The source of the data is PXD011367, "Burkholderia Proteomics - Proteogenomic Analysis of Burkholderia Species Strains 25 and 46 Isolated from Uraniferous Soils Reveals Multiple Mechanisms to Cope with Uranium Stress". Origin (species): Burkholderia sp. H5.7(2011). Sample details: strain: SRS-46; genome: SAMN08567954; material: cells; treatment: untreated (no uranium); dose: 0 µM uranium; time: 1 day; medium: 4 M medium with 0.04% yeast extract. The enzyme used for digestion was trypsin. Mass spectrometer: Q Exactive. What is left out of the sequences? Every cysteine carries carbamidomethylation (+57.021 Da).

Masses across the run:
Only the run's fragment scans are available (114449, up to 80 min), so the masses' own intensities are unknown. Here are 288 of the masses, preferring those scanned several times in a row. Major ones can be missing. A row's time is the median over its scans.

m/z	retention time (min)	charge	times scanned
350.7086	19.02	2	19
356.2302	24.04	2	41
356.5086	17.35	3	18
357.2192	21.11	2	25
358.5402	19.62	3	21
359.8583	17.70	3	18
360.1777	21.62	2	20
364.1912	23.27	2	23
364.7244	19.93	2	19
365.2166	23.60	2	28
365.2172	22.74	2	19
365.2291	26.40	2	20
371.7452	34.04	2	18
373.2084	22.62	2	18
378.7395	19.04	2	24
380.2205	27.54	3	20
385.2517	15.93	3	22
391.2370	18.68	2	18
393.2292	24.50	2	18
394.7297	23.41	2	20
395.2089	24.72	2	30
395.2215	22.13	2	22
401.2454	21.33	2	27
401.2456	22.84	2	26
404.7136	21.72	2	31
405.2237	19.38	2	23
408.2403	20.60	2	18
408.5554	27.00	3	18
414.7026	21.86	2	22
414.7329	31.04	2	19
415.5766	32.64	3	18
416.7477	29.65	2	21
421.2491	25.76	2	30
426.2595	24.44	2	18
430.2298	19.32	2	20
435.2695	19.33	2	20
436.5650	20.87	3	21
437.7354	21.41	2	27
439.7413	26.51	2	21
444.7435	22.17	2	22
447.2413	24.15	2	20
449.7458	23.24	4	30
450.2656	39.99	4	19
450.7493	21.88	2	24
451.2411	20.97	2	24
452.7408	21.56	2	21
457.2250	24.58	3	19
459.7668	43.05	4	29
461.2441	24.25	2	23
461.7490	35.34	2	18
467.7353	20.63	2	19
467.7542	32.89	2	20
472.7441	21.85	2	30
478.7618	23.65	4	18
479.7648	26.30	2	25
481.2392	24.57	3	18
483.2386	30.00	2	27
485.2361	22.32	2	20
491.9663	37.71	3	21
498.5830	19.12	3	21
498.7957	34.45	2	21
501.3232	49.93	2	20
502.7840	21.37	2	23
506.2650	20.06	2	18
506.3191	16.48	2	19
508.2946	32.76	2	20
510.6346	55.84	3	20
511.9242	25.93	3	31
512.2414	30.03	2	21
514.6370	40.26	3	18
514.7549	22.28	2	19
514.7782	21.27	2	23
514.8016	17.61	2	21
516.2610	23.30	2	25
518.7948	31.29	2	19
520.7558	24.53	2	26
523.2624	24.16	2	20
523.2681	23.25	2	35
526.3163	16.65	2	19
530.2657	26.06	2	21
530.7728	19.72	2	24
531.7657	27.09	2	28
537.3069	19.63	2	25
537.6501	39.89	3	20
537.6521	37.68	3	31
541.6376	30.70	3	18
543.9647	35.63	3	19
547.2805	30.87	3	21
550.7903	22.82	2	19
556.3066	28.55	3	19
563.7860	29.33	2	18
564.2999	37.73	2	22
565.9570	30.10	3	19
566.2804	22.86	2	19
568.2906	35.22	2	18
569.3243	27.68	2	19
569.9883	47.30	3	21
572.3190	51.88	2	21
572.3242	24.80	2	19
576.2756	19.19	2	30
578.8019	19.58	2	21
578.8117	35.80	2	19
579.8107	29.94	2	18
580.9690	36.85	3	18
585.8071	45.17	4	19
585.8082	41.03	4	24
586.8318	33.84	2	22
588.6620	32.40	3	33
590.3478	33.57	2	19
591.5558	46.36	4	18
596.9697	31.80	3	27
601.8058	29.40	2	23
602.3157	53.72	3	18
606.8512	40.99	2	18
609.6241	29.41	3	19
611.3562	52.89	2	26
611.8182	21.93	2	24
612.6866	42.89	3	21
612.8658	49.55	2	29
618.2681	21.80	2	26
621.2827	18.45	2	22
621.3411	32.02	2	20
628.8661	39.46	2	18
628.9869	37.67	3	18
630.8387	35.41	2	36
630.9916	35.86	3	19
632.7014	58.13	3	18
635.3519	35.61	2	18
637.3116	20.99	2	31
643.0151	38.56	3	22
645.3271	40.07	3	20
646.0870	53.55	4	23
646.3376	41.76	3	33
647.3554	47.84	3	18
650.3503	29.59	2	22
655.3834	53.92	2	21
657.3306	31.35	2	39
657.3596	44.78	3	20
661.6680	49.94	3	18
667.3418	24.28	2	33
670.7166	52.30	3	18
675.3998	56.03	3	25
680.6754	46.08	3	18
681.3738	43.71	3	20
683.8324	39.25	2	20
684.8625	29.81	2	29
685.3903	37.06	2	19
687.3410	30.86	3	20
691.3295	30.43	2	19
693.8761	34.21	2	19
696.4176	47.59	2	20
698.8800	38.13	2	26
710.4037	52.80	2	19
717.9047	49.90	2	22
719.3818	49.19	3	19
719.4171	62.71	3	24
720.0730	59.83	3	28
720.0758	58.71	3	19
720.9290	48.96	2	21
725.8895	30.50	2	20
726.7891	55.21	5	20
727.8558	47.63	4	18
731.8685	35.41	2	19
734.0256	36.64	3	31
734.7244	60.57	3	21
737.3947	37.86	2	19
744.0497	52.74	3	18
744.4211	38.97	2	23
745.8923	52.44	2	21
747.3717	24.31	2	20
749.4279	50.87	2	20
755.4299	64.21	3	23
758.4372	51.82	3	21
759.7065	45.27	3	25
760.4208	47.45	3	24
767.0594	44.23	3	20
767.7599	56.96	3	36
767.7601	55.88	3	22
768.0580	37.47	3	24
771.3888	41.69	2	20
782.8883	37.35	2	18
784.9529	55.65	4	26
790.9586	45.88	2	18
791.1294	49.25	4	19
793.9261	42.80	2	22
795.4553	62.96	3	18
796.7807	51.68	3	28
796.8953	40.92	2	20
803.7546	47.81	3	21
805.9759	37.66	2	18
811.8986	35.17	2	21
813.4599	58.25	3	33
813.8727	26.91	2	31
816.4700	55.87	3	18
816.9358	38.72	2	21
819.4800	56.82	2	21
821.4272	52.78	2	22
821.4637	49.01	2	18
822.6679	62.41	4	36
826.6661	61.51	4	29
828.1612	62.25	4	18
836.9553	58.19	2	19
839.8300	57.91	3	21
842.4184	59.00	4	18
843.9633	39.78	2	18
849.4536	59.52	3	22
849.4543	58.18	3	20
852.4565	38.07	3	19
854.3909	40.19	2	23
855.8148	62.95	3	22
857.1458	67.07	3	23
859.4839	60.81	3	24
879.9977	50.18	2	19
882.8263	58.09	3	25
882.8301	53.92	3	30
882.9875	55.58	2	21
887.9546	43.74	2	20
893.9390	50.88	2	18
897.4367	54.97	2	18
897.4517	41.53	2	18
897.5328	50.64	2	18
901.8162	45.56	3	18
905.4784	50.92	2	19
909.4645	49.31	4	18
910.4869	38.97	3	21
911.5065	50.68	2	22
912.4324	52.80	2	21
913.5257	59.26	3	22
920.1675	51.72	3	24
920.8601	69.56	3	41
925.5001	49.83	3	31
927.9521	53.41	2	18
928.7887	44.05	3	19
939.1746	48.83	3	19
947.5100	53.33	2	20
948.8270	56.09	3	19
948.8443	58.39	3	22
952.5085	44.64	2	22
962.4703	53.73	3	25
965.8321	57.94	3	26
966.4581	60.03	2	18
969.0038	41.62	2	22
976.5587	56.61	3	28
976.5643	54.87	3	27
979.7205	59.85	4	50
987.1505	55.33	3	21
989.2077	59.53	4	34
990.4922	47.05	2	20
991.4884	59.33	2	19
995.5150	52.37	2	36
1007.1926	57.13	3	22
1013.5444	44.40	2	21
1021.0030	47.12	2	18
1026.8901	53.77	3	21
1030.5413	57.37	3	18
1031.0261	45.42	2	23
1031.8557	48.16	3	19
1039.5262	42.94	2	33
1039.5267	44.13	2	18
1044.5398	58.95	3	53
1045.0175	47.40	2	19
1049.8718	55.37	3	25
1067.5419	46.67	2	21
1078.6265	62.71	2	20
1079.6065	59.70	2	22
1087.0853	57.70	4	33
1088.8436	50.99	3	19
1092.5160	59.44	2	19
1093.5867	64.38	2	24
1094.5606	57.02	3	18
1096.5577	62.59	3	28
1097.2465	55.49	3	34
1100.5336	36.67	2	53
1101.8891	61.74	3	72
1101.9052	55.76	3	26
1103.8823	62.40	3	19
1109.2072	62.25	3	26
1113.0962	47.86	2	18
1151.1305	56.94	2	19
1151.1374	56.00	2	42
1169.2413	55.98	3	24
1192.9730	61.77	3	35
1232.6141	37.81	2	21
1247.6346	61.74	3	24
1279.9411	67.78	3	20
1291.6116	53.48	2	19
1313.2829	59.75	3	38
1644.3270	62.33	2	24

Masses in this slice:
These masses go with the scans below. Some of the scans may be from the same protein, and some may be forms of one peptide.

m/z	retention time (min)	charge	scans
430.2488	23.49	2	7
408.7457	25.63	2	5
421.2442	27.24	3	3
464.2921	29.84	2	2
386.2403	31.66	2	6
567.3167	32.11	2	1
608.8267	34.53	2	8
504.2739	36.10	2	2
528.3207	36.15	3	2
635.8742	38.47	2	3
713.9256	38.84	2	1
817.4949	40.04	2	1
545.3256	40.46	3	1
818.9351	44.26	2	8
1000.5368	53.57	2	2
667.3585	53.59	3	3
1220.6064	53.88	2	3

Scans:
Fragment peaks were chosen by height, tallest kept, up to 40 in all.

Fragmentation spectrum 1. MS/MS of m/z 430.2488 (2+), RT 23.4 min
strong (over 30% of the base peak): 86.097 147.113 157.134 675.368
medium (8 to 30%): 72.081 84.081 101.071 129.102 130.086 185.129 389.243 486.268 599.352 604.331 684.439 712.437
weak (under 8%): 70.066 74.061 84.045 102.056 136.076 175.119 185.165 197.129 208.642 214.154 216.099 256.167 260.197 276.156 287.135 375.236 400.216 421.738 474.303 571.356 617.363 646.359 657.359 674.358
Candidates: {"ALASQLEK": "high, 99%"}
Source protein: Phosphoglycerate kinase (pgk, A0AB73FTK0, Burkholderia ubonensis)
Explained peaks: 84.045: imm. E-H2O, 84.081: imm. K-NH3, 86.097: imm. L/I, 101.071: imm. Q, 102.056: imm. E, 129.102: y1-H2O, 130.086: y1-NH3, 147.113: y1, 157.134: a2, 185.129: b2, 216.099: int(SQ), 256.167: b3, 276.156: y2, 287.135: int(ASQ), 389.243: y3, 421.738: p-NH3^2, 604.331: y5, 657.359: y6-H2O, 675.368: y6

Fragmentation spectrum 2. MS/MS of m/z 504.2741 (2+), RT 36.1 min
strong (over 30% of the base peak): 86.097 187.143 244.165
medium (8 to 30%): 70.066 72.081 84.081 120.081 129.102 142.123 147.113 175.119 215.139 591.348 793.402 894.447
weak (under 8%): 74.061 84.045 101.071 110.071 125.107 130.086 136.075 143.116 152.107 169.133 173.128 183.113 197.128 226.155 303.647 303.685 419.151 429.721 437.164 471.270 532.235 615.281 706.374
Candidates: {"LTSDFSLPK": "high, 99%"}
Source protein: Transporter (WT26_18395, A0A1B4PVJ4, Burkholderia cepacia)
Explained peaks: 70.066: imm. P, 74.061: imm. T, 84.081: imm. K-NH3, 86.097: imm. L/I, 120.081: imm. F, 129.102: y1-H2O, 130.086: y1-NH3, 147.113: y1, 187.143: a2, 197.128: b2-H2O, 215.139: b2, 226.155: y2-H2O, 244.165: y2, 437.164: int(SDFS), 591.348: y5, 706.374: y6, 793.402: y7, 894.447: y8

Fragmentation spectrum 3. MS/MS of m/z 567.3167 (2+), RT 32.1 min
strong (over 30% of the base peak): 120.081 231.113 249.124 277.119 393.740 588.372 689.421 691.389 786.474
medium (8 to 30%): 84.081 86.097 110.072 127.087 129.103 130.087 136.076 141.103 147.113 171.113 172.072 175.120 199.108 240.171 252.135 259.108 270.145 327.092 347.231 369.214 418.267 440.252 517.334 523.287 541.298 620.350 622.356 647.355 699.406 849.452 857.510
Candidates: {"EFAPTAVATVK": "high, 99%"}
Source protein: Phosphoglycerate kinase (pgk, A0AB73FTK0, Burkholderia ubonensis)
Explained peaks: 84.081: imm. K-NH3, 120.081: imm. F, 129.103: y1-H2O, 130.087: y1-NH3, 147.113: y1, 171.113: int(AV), 199.108: int(PT), 249.124: a2, 252.135: int(APT-H2O), 259.108: b2-H2O, 270.145: int(APT), 277.119: b2, 347.231: y3, 369.214: int(PTAV), 393.740: y8^2, 418.267: y4, 440.252: int(PTAVA), 517.334: y5, 541.298: int(PTAVAT), 588.372: y6, 689.421: y7, 786.474: y8, 857.510: y9

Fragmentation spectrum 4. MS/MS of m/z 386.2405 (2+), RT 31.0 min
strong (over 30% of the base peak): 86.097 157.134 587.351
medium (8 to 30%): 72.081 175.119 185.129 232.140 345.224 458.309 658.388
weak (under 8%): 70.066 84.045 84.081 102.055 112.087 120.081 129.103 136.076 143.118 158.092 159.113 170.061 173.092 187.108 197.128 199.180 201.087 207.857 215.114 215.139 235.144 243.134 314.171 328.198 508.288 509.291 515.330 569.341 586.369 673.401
Candidates: {"LAELLGR": "high, 99%"}
Source protein: Phosphoglycerate kinase (pgk, A0AB73FTK0, Burkholderia ubonensis)
Explained peaks: 84.045: imm. E-H2O, 86.097: imm. L/I, 102.055: imm. E, 112.087: imm. R-NH3, 157.134: a2, 158.092: y1-NH3, 173.092: int(AE-CO), 175.119: y1, 185.129: b2, 201.087: int(AE), 215.114: y2-NH3, 215.139: int(EL-CO), 232.140: y2, 243.134: int(EL), 314.171: b3, 328.198: y3-NH3, 345.224: y3, 458.309: y4, 569.341: y5-H2O, 587.351: y5, 658.388: y6

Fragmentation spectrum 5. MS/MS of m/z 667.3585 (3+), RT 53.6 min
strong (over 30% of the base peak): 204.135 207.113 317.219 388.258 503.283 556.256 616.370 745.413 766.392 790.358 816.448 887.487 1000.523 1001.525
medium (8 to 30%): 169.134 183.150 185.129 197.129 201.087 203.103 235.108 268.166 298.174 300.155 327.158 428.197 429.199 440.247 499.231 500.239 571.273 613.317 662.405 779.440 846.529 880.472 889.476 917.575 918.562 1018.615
Candidates: {"YAPVACAGPLLAAELDALGK": "high, 99%"}
Source protein: Phosphoglycerate kinase (pgk, A0AB73FTK0, Burkholderia ubonensis)
Explained peaks: 169.134: int(PV-CO), 185.129: int(LA), 197.129: int(PV), 201.087: int(AE), 204.135: y2, 207.113: a2, 235.108: b2, 268.166: int(APV), 300.155: int(LDA), 317.219: y3, 388.258: y4, 428.197: int(PVAC), 429.199: int(AELD), 499.231: int(PVACA), 503.283: y5, 556.256: int(PVACAG), 616.370: y6, 745.413: y7, 790.358: b8, 816.448: y8, 887.487: y9

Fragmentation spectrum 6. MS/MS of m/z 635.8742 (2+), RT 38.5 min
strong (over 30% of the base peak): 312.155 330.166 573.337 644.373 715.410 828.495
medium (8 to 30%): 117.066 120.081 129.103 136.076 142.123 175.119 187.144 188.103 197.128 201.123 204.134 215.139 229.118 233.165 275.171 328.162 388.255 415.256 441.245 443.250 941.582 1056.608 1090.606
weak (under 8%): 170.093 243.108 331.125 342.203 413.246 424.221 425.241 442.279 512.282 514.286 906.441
Candidates: {"LTDLIAAGQLAGK": "high, 99%"}
Source protein: Phosphoglycerate kinase (pgk, A0AB73FTK0, Burkholderia ubonensis)
Explained peaks: 129.103: y1-H2O, 187.144: a2, 197.128: b2-H2O, 201.123: int(DL-CO), 204.134: y2, 215.139: b2, 229.118: int(DL), 275.171: y3, 312.155: b3-H2O, 328.162: int(AAGQ), 330.166: b3, 342.203: int(DLI), 388.255: y4, 415.256: a4, 425.241: b4-H2O, 443.250: b4, 573.337: y6, 644.373: y7, 715.410: y8, 828.495: y9, 941.582: y10, 1056.608: y11

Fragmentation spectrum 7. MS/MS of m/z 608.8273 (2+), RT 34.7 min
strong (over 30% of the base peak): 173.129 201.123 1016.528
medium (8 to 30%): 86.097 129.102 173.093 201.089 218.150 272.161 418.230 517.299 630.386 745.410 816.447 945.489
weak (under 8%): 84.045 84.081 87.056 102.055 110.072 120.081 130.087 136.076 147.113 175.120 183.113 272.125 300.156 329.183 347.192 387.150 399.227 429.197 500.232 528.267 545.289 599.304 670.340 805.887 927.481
Candidates: {"SLAEADLVAEAK": "high, 99%"}
Source protein: a variant or close relative of Phosphoglycerate kinase (pgk, A0AB73FTK0, Burkholderia ubonensis)
Explained peaks: 84.045: imm. E-H2O, 84.081: imm. K-NH3, 86.097: imm. L/I, 102.055: imm. E, 129.102: y1-H2O, 130.087: y1-NH3, 147.113: y1, 173.093: int(AE-CO), 173.129: a2, 183.113: b2-H2O, 201.089: int(AE), 201.123: b2, 218.150: y2, 272.125: int(AEA), 272.161: b3, 300.156: int(ADL), 329.183: y3-H2O, 347.192: y3, 387.150: int(AEAD), 399.227: int(ADLV), 418.230: y4, 429.197: int(EADL), 517.299: y5, 630.386: y6, 745.410: y7, 816.447: y8, 927.481: y9-H2O, 945.489: y9, 1016.528: y10

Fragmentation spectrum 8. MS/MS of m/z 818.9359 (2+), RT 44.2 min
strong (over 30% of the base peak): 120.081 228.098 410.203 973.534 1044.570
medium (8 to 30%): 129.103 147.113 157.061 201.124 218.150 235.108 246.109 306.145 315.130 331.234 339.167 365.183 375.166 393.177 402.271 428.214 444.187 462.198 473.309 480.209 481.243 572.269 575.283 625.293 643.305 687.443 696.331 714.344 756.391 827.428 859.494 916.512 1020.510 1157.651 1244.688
Candidates: {"SSAFSIAGGGDTLAAIAK": "high, 99%"}
Source protein: Phosphoglycerate kinase (pgk, A0AB73FTK0, Burkholderia ubonensis)
Explained peaks: 120.081: imm. F, 129.103: y1-H2O, 147.113: y1, 157.061: b2-H2O, 201.124: y2-NH3, 218.150: y2, 228.098: b3-H2O, 235.108: int(FS), 246.109: b3, 306.145: int(SAF), 331.234: y3, 365.183: a4, 375.166: b4-H2O, 393.177: b4, 402.271: y4, 462.198: b5-H2O, 473.309: y5, 480.209: b5, 575.283: b6-H2O, 687.443: y7, 859.494: y9, 916.512: y10, 973.534: y11, 1044.570: y12, 1157.651: y13, 1244.688: y14

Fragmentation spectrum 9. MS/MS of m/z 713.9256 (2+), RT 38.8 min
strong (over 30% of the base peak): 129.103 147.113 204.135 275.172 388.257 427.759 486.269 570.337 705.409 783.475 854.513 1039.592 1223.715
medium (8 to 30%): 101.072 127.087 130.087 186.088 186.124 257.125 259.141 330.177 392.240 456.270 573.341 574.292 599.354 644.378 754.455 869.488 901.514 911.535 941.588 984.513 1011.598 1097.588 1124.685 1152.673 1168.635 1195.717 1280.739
Compared with scan 6, this peptide measures about 156.10 Da heavier. Recurring here: that scan's y2, y3, y4, y6, y7 and y10. Shifted by that mass: that scan's b3 to 486.269 (b4 here), b4 to 599.354 (b5 here).
Candidates: {"RLTDLIAAGQLAGK": "high, 99%"}
Source protein: Phosphoglycerate kinase (pgk, A0AB73FTK0, Burkholderia ubonensis)
Explained peaks: 101.072: imm. Q, 129.103: y1-H2O, 130.087: y1-NH3, 147.113: y1, 186.088: int(GQ), 186.124: y2-H2O, 204.135: y2, 257.125: int(AGQ), 275.172: y3, 388.257: y4, 392.240: b7^2, 427.759: b8^2, 456.270: b9^2, 486.269: b4, 573.341: y6, 599.354: b5, 644.378: y7, 705.409: p-NH3^2, 783.475: b7, 854.513: b8, 911.535: b9, 941.588: y10, 1011.598: a10, 1039.592: b10, 1124.685: a11, 1152.673: b11, 1195.717: a12, 1223.715: b12, 1280.739: b13

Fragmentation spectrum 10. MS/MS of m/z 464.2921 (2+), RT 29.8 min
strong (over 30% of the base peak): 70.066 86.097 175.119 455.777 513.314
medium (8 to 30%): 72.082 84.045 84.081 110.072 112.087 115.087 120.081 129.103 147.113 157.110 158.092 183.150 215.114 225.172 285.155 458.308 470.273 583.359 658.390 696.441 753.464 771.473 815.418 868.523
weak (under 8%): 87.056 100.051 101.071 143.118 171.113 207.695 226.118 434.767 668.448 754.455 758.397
Compared with scan 4, the neutral mass is about 156.10 Da heavier. Shared peaks include scan 4's y1, y4 and y6. Shifted by that mass: scan 4's b3 to 470.273 (b4 here).
Candidates: {"RLAELLGR": "fairly high, 95%"}
Source protein: Phosphoglycerate kinase (pgk, A0AB73FTK0, Burkholderia ubonensis)
Explained peaks: 84.045: imm. E-H2O, 86.097: imm. L/I, 112.087: imm. R-NH3, 143.118: int(LG-CO), 157.110: y1-H2O, 158.092: y1-NH3, 171.113: int(LG), 175.119: y1, 215.114: y2-NH3, 455.777: p-NH3^2, 458.308: y4, 470.273: b4, 583.359: b5, 658.390: y6, 668.448: a6, 696.441: b6, 753.464: b7, 771.473: y7

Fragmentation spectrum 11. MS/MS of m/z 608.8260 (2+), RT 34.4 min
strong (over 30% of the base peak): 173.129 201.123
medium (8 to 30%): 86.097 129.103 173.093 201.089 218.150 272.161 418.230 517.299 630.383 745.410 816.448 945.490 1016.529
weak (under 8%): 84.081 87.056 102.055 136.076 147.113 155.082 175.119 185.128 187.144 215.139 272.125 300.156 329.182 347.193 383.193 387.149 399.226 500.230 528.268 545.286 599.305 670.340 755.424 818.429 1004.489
The same precursor as scan 7 and at about the same time. Recurring here: scan 7's y3, y4, y5, y6, y7, y8, y9 and y10.
Candidates: {"SLAEADLVAEAK": "high, 99%"}
Source protein: a variant or close relative of Phosphoglycerate kinase (pgk, A0AB73FTK0, Burkholderia ubonensis)
Explained peaks: 84.081: imm. K-NH3, 86.097: imm. L/I, 102.055: imm. E, 129.103: y1-H2O, 147.113: y1, 173.093: int(AE-CO), 173.129: a2, 185.128: int(LA), 201.089: int(AE), 201.123: b2, 218.150: y2, 272.125: int(AEA), 272.161: b3, 300.156: int(ADL), 329.182: y3-H2O, 347.193: y3, 383.193: b4-H2O, 387.149: int(AEAD), 399.226: int(ADLV), 418.230: y4, 517.299: y5, 630.383: y6, 745.410: y7, 816.448: y8, 945.490: y9, 1016.529: y10

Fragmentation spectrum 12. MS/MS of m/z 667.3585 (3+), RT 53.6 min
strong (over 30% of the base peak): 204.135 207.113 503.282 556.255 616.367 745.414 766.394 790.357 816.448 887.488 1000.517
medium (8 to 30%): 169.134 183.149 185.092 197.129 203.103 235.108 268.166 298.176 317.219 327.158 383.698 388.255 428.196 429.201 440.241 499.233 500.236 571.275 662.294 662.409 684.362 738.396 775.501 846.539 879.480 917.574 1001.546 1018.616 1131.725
Same precursor as scan 5 and at about the same time. Recurring here: that scan's y2, y3, y4, y5, y6, y7, y8 and y9.
Candidates: {"YAPVACAGPLLAAELDALGK": "high, 99%"}
Source protein: Phosphoglycerate kinase (pgk, A0AB73FTK0, Burkholderia ubonensis)
Explained peaks: 169.134: int(PV-CO), 197.129: int(PV), 204.135: y2, 207.113: a2, 235.108: b2, 268.166: int(APV), 317.219: y3, 388.255: y4, 428.196: int(PVAC), 429.201: int(AELD), 499.233: int(PVACA), 503.282: y5, 556.255: int(PVACAG), 616.367: y6, 662.294: b6, 745.414: y7, 790.357: b8, 816.448: y8, 887.488: y9

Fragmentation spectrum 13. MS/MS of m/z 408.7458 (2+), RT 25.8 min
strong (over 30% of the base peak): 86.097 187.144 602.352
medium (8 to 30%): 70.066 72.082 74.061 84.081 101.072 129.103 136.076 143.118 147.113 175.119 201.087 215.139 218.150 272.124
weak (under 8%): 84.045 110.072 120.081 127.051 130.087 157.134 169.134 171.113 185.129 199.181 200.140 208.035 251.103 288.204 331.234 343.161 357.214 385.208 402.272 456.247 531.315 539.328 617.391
Candidates: none found

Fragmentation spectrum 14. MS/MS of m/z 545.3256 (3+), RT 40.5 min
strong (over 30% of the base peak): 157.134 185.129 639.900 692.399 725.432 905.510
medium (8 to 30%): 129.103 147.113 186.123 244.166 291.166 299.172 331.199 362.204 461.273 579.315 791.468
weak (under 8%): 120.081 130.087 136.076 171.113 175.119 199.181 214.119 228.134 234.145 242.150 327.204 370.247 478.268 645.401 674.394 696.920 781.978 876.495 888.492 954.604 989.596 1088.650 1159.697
Candidates: {"ALGNPARPLVAIVAGSK": "fairly high, 90%"}
Source protein: Phosphoglycerate kinase (pgk, A0AB73FTK0, Burkholderia ubonensis)
Explained peaks: 129.103: y1-H2O, 130.087: y1-NH3, 147.113: y1, 157.134: a2, 171.113: int(LG), 185.129: b2, 228.134: int(VAG), 234.145: y2, 242.150: b3, 291.166: y3, 362.204: y4, 461.273: y5, 639.900: y13^2, 696.920: y14^2, 725.432: y15^2, 781.978: y16^2, 954.604: y10, 989.596: b10
Looks chimeric with: ALNVLTFSPK (2+), giving 244.166: y2, 299.172: b3, 331.199: y3, 478.268: y4, 579.315: y5, 692.399: y6, 791.468: y7, 905.510: y8

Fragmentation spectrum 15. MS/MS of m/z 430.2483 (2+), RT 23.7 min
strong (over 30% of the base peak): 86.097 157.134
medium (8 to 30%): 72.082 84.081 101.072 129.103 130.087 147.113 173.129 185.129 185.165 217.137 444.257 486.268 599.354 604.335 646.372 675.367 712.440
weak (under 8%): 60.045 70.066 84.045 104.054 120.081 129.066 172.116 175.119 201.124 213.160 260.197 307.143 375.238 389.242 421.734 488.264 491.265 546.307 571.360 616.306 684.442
Same precursor as scan 1 and at about the same time. Shared peaks include scan 1's b2, y1, y3, y5 and y6.
Candidates: {"ALASQLEK": "fairly high, 90%"}
Source protein: Phosphoglycerate kinase (pgk, A0AB73FTK0, Burkholderia ubonensis)
Explained peaks: 60.045: imm. S, 84.045: imm. E-H2O, 84.081: imm. K-NH3, 86.097: imm. L/I, 101.072: imm. Q, 129.103: y1-H2O, 130.087: y1-NH3, 147.113: y1, 157.134: a2, 185.129: b2, 389.242: y3, 421.734: p-NH3^2, 604.335: y5, 675.367: y6

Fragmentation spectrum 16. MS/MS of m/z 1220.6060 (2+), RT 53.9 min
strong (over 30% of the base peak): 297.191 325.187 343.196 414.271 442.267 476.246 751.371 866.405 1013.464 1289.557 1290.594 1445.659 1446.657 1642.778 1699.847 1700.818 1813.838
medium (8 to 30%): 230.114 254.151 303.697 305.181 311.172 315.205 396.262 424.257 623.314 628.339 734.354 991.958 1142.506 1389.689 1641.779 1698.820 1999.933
Candidates: {"AGTIVWNGPVGVFEFDQFGNGTK": "high, 99%"}
Source protein: Phosphoglycerate kinase (pgk, A0AB73FTK0, Burkholderia ubonensis)
Explained peaks: 230.114: b3, 254.151: int(GPV), 305.181: y3, 311.172: int(GPVG), 325.187: b4-H2O, 343.196: b4, 414.271: a5, 424.257: b5-H2O, 442.267: b5, 476.246: y5, 623.314: y6, 628.339: b6, 734.354: y7-NH3, 751.371: y7, 866.405: y8, 1013.464: y9, 1142.506: y10, 1289.557: y11, 1445.659: y13, 1446.657: y13 iso1, 1641.779: y15, 1698.820: y16

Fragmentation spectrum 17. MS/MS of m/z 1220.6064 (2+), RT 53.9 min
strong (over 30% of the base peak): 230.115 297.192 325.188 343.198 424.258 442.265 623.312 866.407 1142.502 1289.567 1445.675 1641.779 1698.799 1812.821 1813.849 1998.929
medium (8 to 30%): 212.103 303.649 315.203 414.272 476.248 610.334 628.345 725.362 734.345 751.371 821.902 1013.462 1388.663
Same precursor as scan 16 and at about the same time. Recurring here: that scan's y7, y8, y9, y10, y11, y13, y15 and y16.
Candidates: {"AGTIVWNGPVGVFEFDQFGNGTK": "high, 99%"}
Source protein: Phosphoglycerate kinase (pgk, A0AB73FTK0, Burkholderia ubonensis)
Explained peaks: 212.103: b3-H2O, 230.115: b3, 315.203: a4, 325.188: b4-H2O, 343.198: b4, 414.272: a5, 424.258: b5-H2O, 442.265: b5, 476.248: y5, 610.334: b6-H2O, 623.312: y6, 628.345: b6, 725.362: b7-NH3, 734.345: y7-NH3, 751.371: y7, 866.407: y8, 1013.462: y9, 1142.502: y10, 1289.567: y11, 1388.663: y12, 1445.675: y13, 1641.779: y15, 1698.799: y16, 1812.821: y17, 1998.929: y18

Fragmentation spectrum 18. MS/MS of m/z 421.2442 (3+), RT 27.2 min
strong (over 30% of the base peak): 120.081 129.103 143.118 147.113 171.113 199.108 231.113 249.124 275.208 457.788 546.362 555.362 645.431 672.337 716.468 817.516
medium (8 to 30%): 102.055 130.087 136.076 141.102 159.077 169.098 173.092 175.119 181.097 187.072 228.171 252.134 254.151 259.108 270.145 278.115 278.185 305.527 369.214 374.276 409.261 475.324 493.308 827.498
Against scan 3, this peptide measures about 128.09 Da heavier. Shared peaks include that scan's y1. Shifted by that mass: that scan's y3 to 475.324 (y4 here), y4 to 546.362 (y5 here), y5 to 645.431 (y6 here), y6 to 716.468 (y7 here), y7 to 817.516 (y8 here).
Candidates: {"EFAPTAVATVKK": "high, 99%"}
Source protein: Phosphoglycerate kinase (pgk, A0AB73FTK0, Burkholderia ubonensis)
Explained peaks: 102.055: a1, 120.081: imm. F, 129.103: y1-H2O, 130.087: y1-NH3, 141.102: int(AP-CO), 143.118: int(AV-CO), 147.113: y1, 169.098: int(AP), 171.113: int(AV), 173.092: int(TA), 181.097: int(PT-H2O), 199.108: int(PT), 228.171: int(VK), 249.124: a2, 252.134: int(APT-H2O), 259.108: b2-H2O, 270.145: int(APT), 275.208: y2, 305.527: y9^3, 369.214: int(PTAV), 374.276: y3, 409.261: y8^2, 457.788: y9^2, 475.324: y4, 493.308: y10^2, 546.362: y5, 645.431: y6, 716.468: y7, 817.516: y8

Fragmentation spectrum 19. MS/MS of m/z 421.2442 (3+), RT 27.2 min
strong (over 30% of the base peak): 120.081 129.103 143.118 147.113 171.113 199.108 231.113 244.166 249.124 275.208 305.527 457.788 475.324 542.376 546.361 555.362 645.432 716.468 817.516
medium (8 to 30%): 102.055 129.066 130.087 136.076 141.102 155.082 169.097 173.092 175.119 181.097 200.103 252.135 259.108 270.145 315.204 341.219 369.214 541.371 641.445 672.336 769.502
Same precursor as scan 18 and at about the same time. Shared peaks include scan 18's y2, y4, y5, y6, y7, y8, y9^2 and y9^3.
Candidates: {"EFAPTAVATVKK": "high, 99%"}
Source protein: Phosphoglycerate kinase (pgk, A0AB73FTK0, Burkholderia ubonensis)
Explained peaks: 102.055: a1, 120.081: imm. F, 129.103: y1-H2O, 130.087: y1-NH3, 141.102: int(AP-CO), 143.118: int(AV-CO), 147.113: y1, 155.082: int(TA-H2O), 169.097: int(AP), 171.113: int(AV), 173.092: int(TA), 181.097: int(PT-H2O), 199.108: int(PT), 249.124: a2, 252.135: int(APT-H2O), 259.108: b2-H2O, 270.145: int(APT), 275.208: y2, 305.527: y9^3, 369.214: int(PTAV), 457.788: y9^2, 475.324: y4, 546.361: y5, 645.432: y6, 716.468: y7, 817.516: y8

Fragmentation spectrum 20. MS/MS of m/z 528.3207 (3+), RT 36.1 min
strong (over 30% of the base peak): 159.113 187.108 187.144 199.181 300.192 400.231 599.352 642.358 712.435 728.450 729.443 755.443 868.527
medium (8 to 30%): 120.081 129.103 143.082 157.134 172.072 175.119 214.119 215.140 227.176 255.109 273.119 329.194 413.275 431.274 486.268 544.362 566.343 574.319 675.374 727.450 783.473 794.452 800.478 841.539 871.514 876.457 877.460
Against scan 9, this peptide measures about 156.10 Da heavier. Shared peaks include scan 9's b4, b5 and b7. Moved by the same mass: that scan's y3 to 431.274 (y4 here), y4 to 544.362 (y5 here), y6 to 729.443 (y7 here), y7 to 800.478 (y8 here).
Candidates: {"RLTDLIAAGQLAGKR": "high, 99%"}
Source protein: Phosphoglycerate kinase (pgk, A0AB73FTK0, Burkholderia ubonensis)
Explained peaks: 175.119: y1, 431.274: y4, 486.268: b4, 544.362: y5, 599.352: b5, 712.435: b6, 729.443: y7, 783.473: b7, 800.478: y8, 871.514: y9

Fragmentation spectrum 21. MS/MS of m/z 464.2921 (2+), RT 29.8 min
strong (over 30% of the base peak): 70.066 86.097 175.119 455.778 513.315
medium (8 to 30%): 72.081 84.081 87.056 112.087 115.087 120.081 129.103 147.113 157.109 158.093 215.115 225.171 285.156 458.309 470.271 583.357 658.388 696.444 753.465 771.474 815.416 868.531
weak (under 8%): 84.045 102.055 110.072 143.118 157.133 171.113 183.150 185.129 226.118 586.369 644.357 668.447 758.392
Same precursor as scan 10 and at about the same time. Shared peaks include scan 10's b4, b5, b6, b7, y1, y4, y6 and y7.
Candidates: {"RLAELLGR": "fairly high, 95%"}
Source protein: Phosphoglycerate kinase (pgk, A0AB73FTK0, Burkholderia ubonensis)
Explained peaks: 84.045: imm. E-H2O, 86.097: imm. L/I, 102.055: imm. E, 112.087: imm. R-NH3, 143.118: int(LG-CO), 157.109: y1-H2O, 157.133: int(LA-CO), 158.093: y1-NH3, 171.113: int(LG), 175.119: y1, 185.129: int(LA), 215.115: y2-NH3, 455.778: p-NH3^2, 458.309: y4, 470.271: b4, 583.357: b5, 658.388: y6, 668.447: a6, 696.444: b6, 753.465: b7, 771.474: y7

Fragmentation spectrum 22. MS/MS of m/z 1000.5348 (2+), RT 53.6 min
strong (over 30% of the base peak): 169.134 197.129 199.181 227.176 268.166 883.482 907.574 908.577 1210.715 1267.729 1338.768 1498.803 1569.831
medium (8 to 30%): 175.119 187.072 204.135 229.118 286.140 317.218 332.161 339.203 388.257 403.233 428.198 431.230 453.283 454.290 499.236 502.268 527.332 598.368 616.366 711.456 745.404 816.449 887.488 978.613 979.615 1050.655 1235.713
The same neutral mass as scan 5, in a different charge state and at about the same time. Shared peaks include scan 5's y2, y3, y4, y6, y7, y8 and y9.
Candidates: {"YAPVACAGPLLAAELDALGK": "high, 99%"}
Source protein: Phosphoglycerate kinase (pgk, A0AB73FTK0, Burkholderia ubonensis)
Explained peaks: 204.135: y2, 268.166: int(APV), 317.218: y3, 332.161: b3, 339.203: int(APVA), 388.257: y4, 403.233: a4, 428.198: int(PVAC), 431.230: b4, 499.236: int(PVACA), 502.268: b5, 616.366: y6, 745.404: y7, 816.449: y8, 883.482: y18^2, 887.488: y9, 1210.715: y12, 1267.729: y13, 1338.768: y14, 1498.803: y15, 1569.831: y16

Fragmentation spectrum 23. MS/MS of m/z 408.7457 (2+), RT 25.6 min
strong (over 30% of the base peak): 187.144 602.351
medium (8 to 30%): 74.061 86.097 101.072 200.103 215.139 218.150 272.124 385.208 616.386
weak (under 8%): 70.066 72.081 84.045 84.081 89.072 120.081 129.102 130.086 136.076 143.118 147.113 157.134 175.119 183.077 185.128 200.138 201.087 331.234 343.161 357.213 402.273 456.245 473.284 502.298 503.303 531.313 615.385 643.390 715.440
Candidates: no reliable match

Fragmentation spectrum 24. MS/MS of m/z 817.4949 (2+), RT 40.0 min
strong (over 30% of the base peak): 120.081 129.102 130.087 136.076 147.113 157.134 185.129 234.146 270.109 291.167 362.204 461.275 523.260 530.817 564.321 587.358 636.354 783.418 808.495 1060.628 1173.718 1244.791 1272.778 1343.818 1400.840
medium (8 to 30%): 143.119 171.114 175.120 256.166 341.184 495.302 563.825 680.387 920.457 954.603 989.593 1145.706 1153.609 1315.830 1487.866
Same neutral mass as scan 14, at another charge and at about the same time. Shared peaks include scan 14's b2, b10, y1, y2, y3, y4, y5 and y10.
Candidates: {"ALGNPARPLVAIVAGSK": "high, 99%"}
Source protein: Phosphoglycerate kinase (pgk, A0AB73FTK0, Burkholderia ubonensis)
Explained peaks: 129.102: y1-H2O, 130.087: y1-NH3, 143.119: int(LG-CO), 147.113: y1, 157.134: a2, 171.114: int(LG), 185.129: b2, 234.146: y2, 291.167: y3, 362.204: y4, 461.275: y5, 495.302: b10^2, 530.817: b11^2, 587.358: b12^2, 680.387: b7, 808.495: p-H2O^2, 954.603: y10, 989.593: b10, 1060.628: b11, 1173.718: b12, 1244.791: a13, 1272.778: b13, 1315.830: a14, 1343.818: b14, 1400.840: b15, 1487.866: b16

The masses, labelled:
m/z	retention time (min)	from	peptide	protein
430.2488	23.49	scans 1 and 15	ALASQLEK	pgk
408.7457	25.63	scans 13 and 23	unassigned	-
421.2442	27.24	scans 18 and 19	EFAPTAVATVKK	pgk
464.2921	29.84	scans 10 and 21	RLAELLGR	pgk
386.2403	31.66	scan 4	LAELLGR	pgk
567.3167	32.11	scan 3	EFAPTAVATVK	pgk
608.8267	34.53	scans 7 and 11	SLAEADLVAEAK	a variant or close relative of pgk
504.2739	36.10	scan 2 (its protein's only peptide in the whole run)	LTSDFSLPK	Transporter (A0A1B4PVJ4) (rests on one peptide)
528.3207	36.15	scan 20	RLTDLIAAGQLAGKR	pgk
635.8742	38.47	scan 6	LTDLIAAGQLAGK	pgk
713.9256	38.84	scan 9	RLTDLIAAGQLAGK	pgk
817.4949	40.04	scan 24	ALGNPARPLVAIVAGSK	pgk
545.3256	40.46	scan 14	ALGNPARPLVAIVAGSK	pgk
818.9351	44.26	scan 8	SSAFSIAGGGDTLAAIAK	pgk
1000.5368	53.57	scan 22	YAPVACAGPLLAAELDALGK	pgk
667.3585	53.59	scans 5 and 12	YAPVACAGPLLAAELDALGK	pgk
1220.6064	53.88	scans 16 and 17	AGTIVWNGPVGVFEFDQFGNGTK	pgk

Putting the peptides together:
- Scans 1, 3, 4, 5, 6, 7, 8, 9, 10, 11, 12, 14, 15, 16, 17, 18, 19, 20, 21, 22 and 24: 13 peptides of Phosphoglycerate kinase (pgk, A0AB73FTK0, Burkholderia ubonensis) or of its close relatives.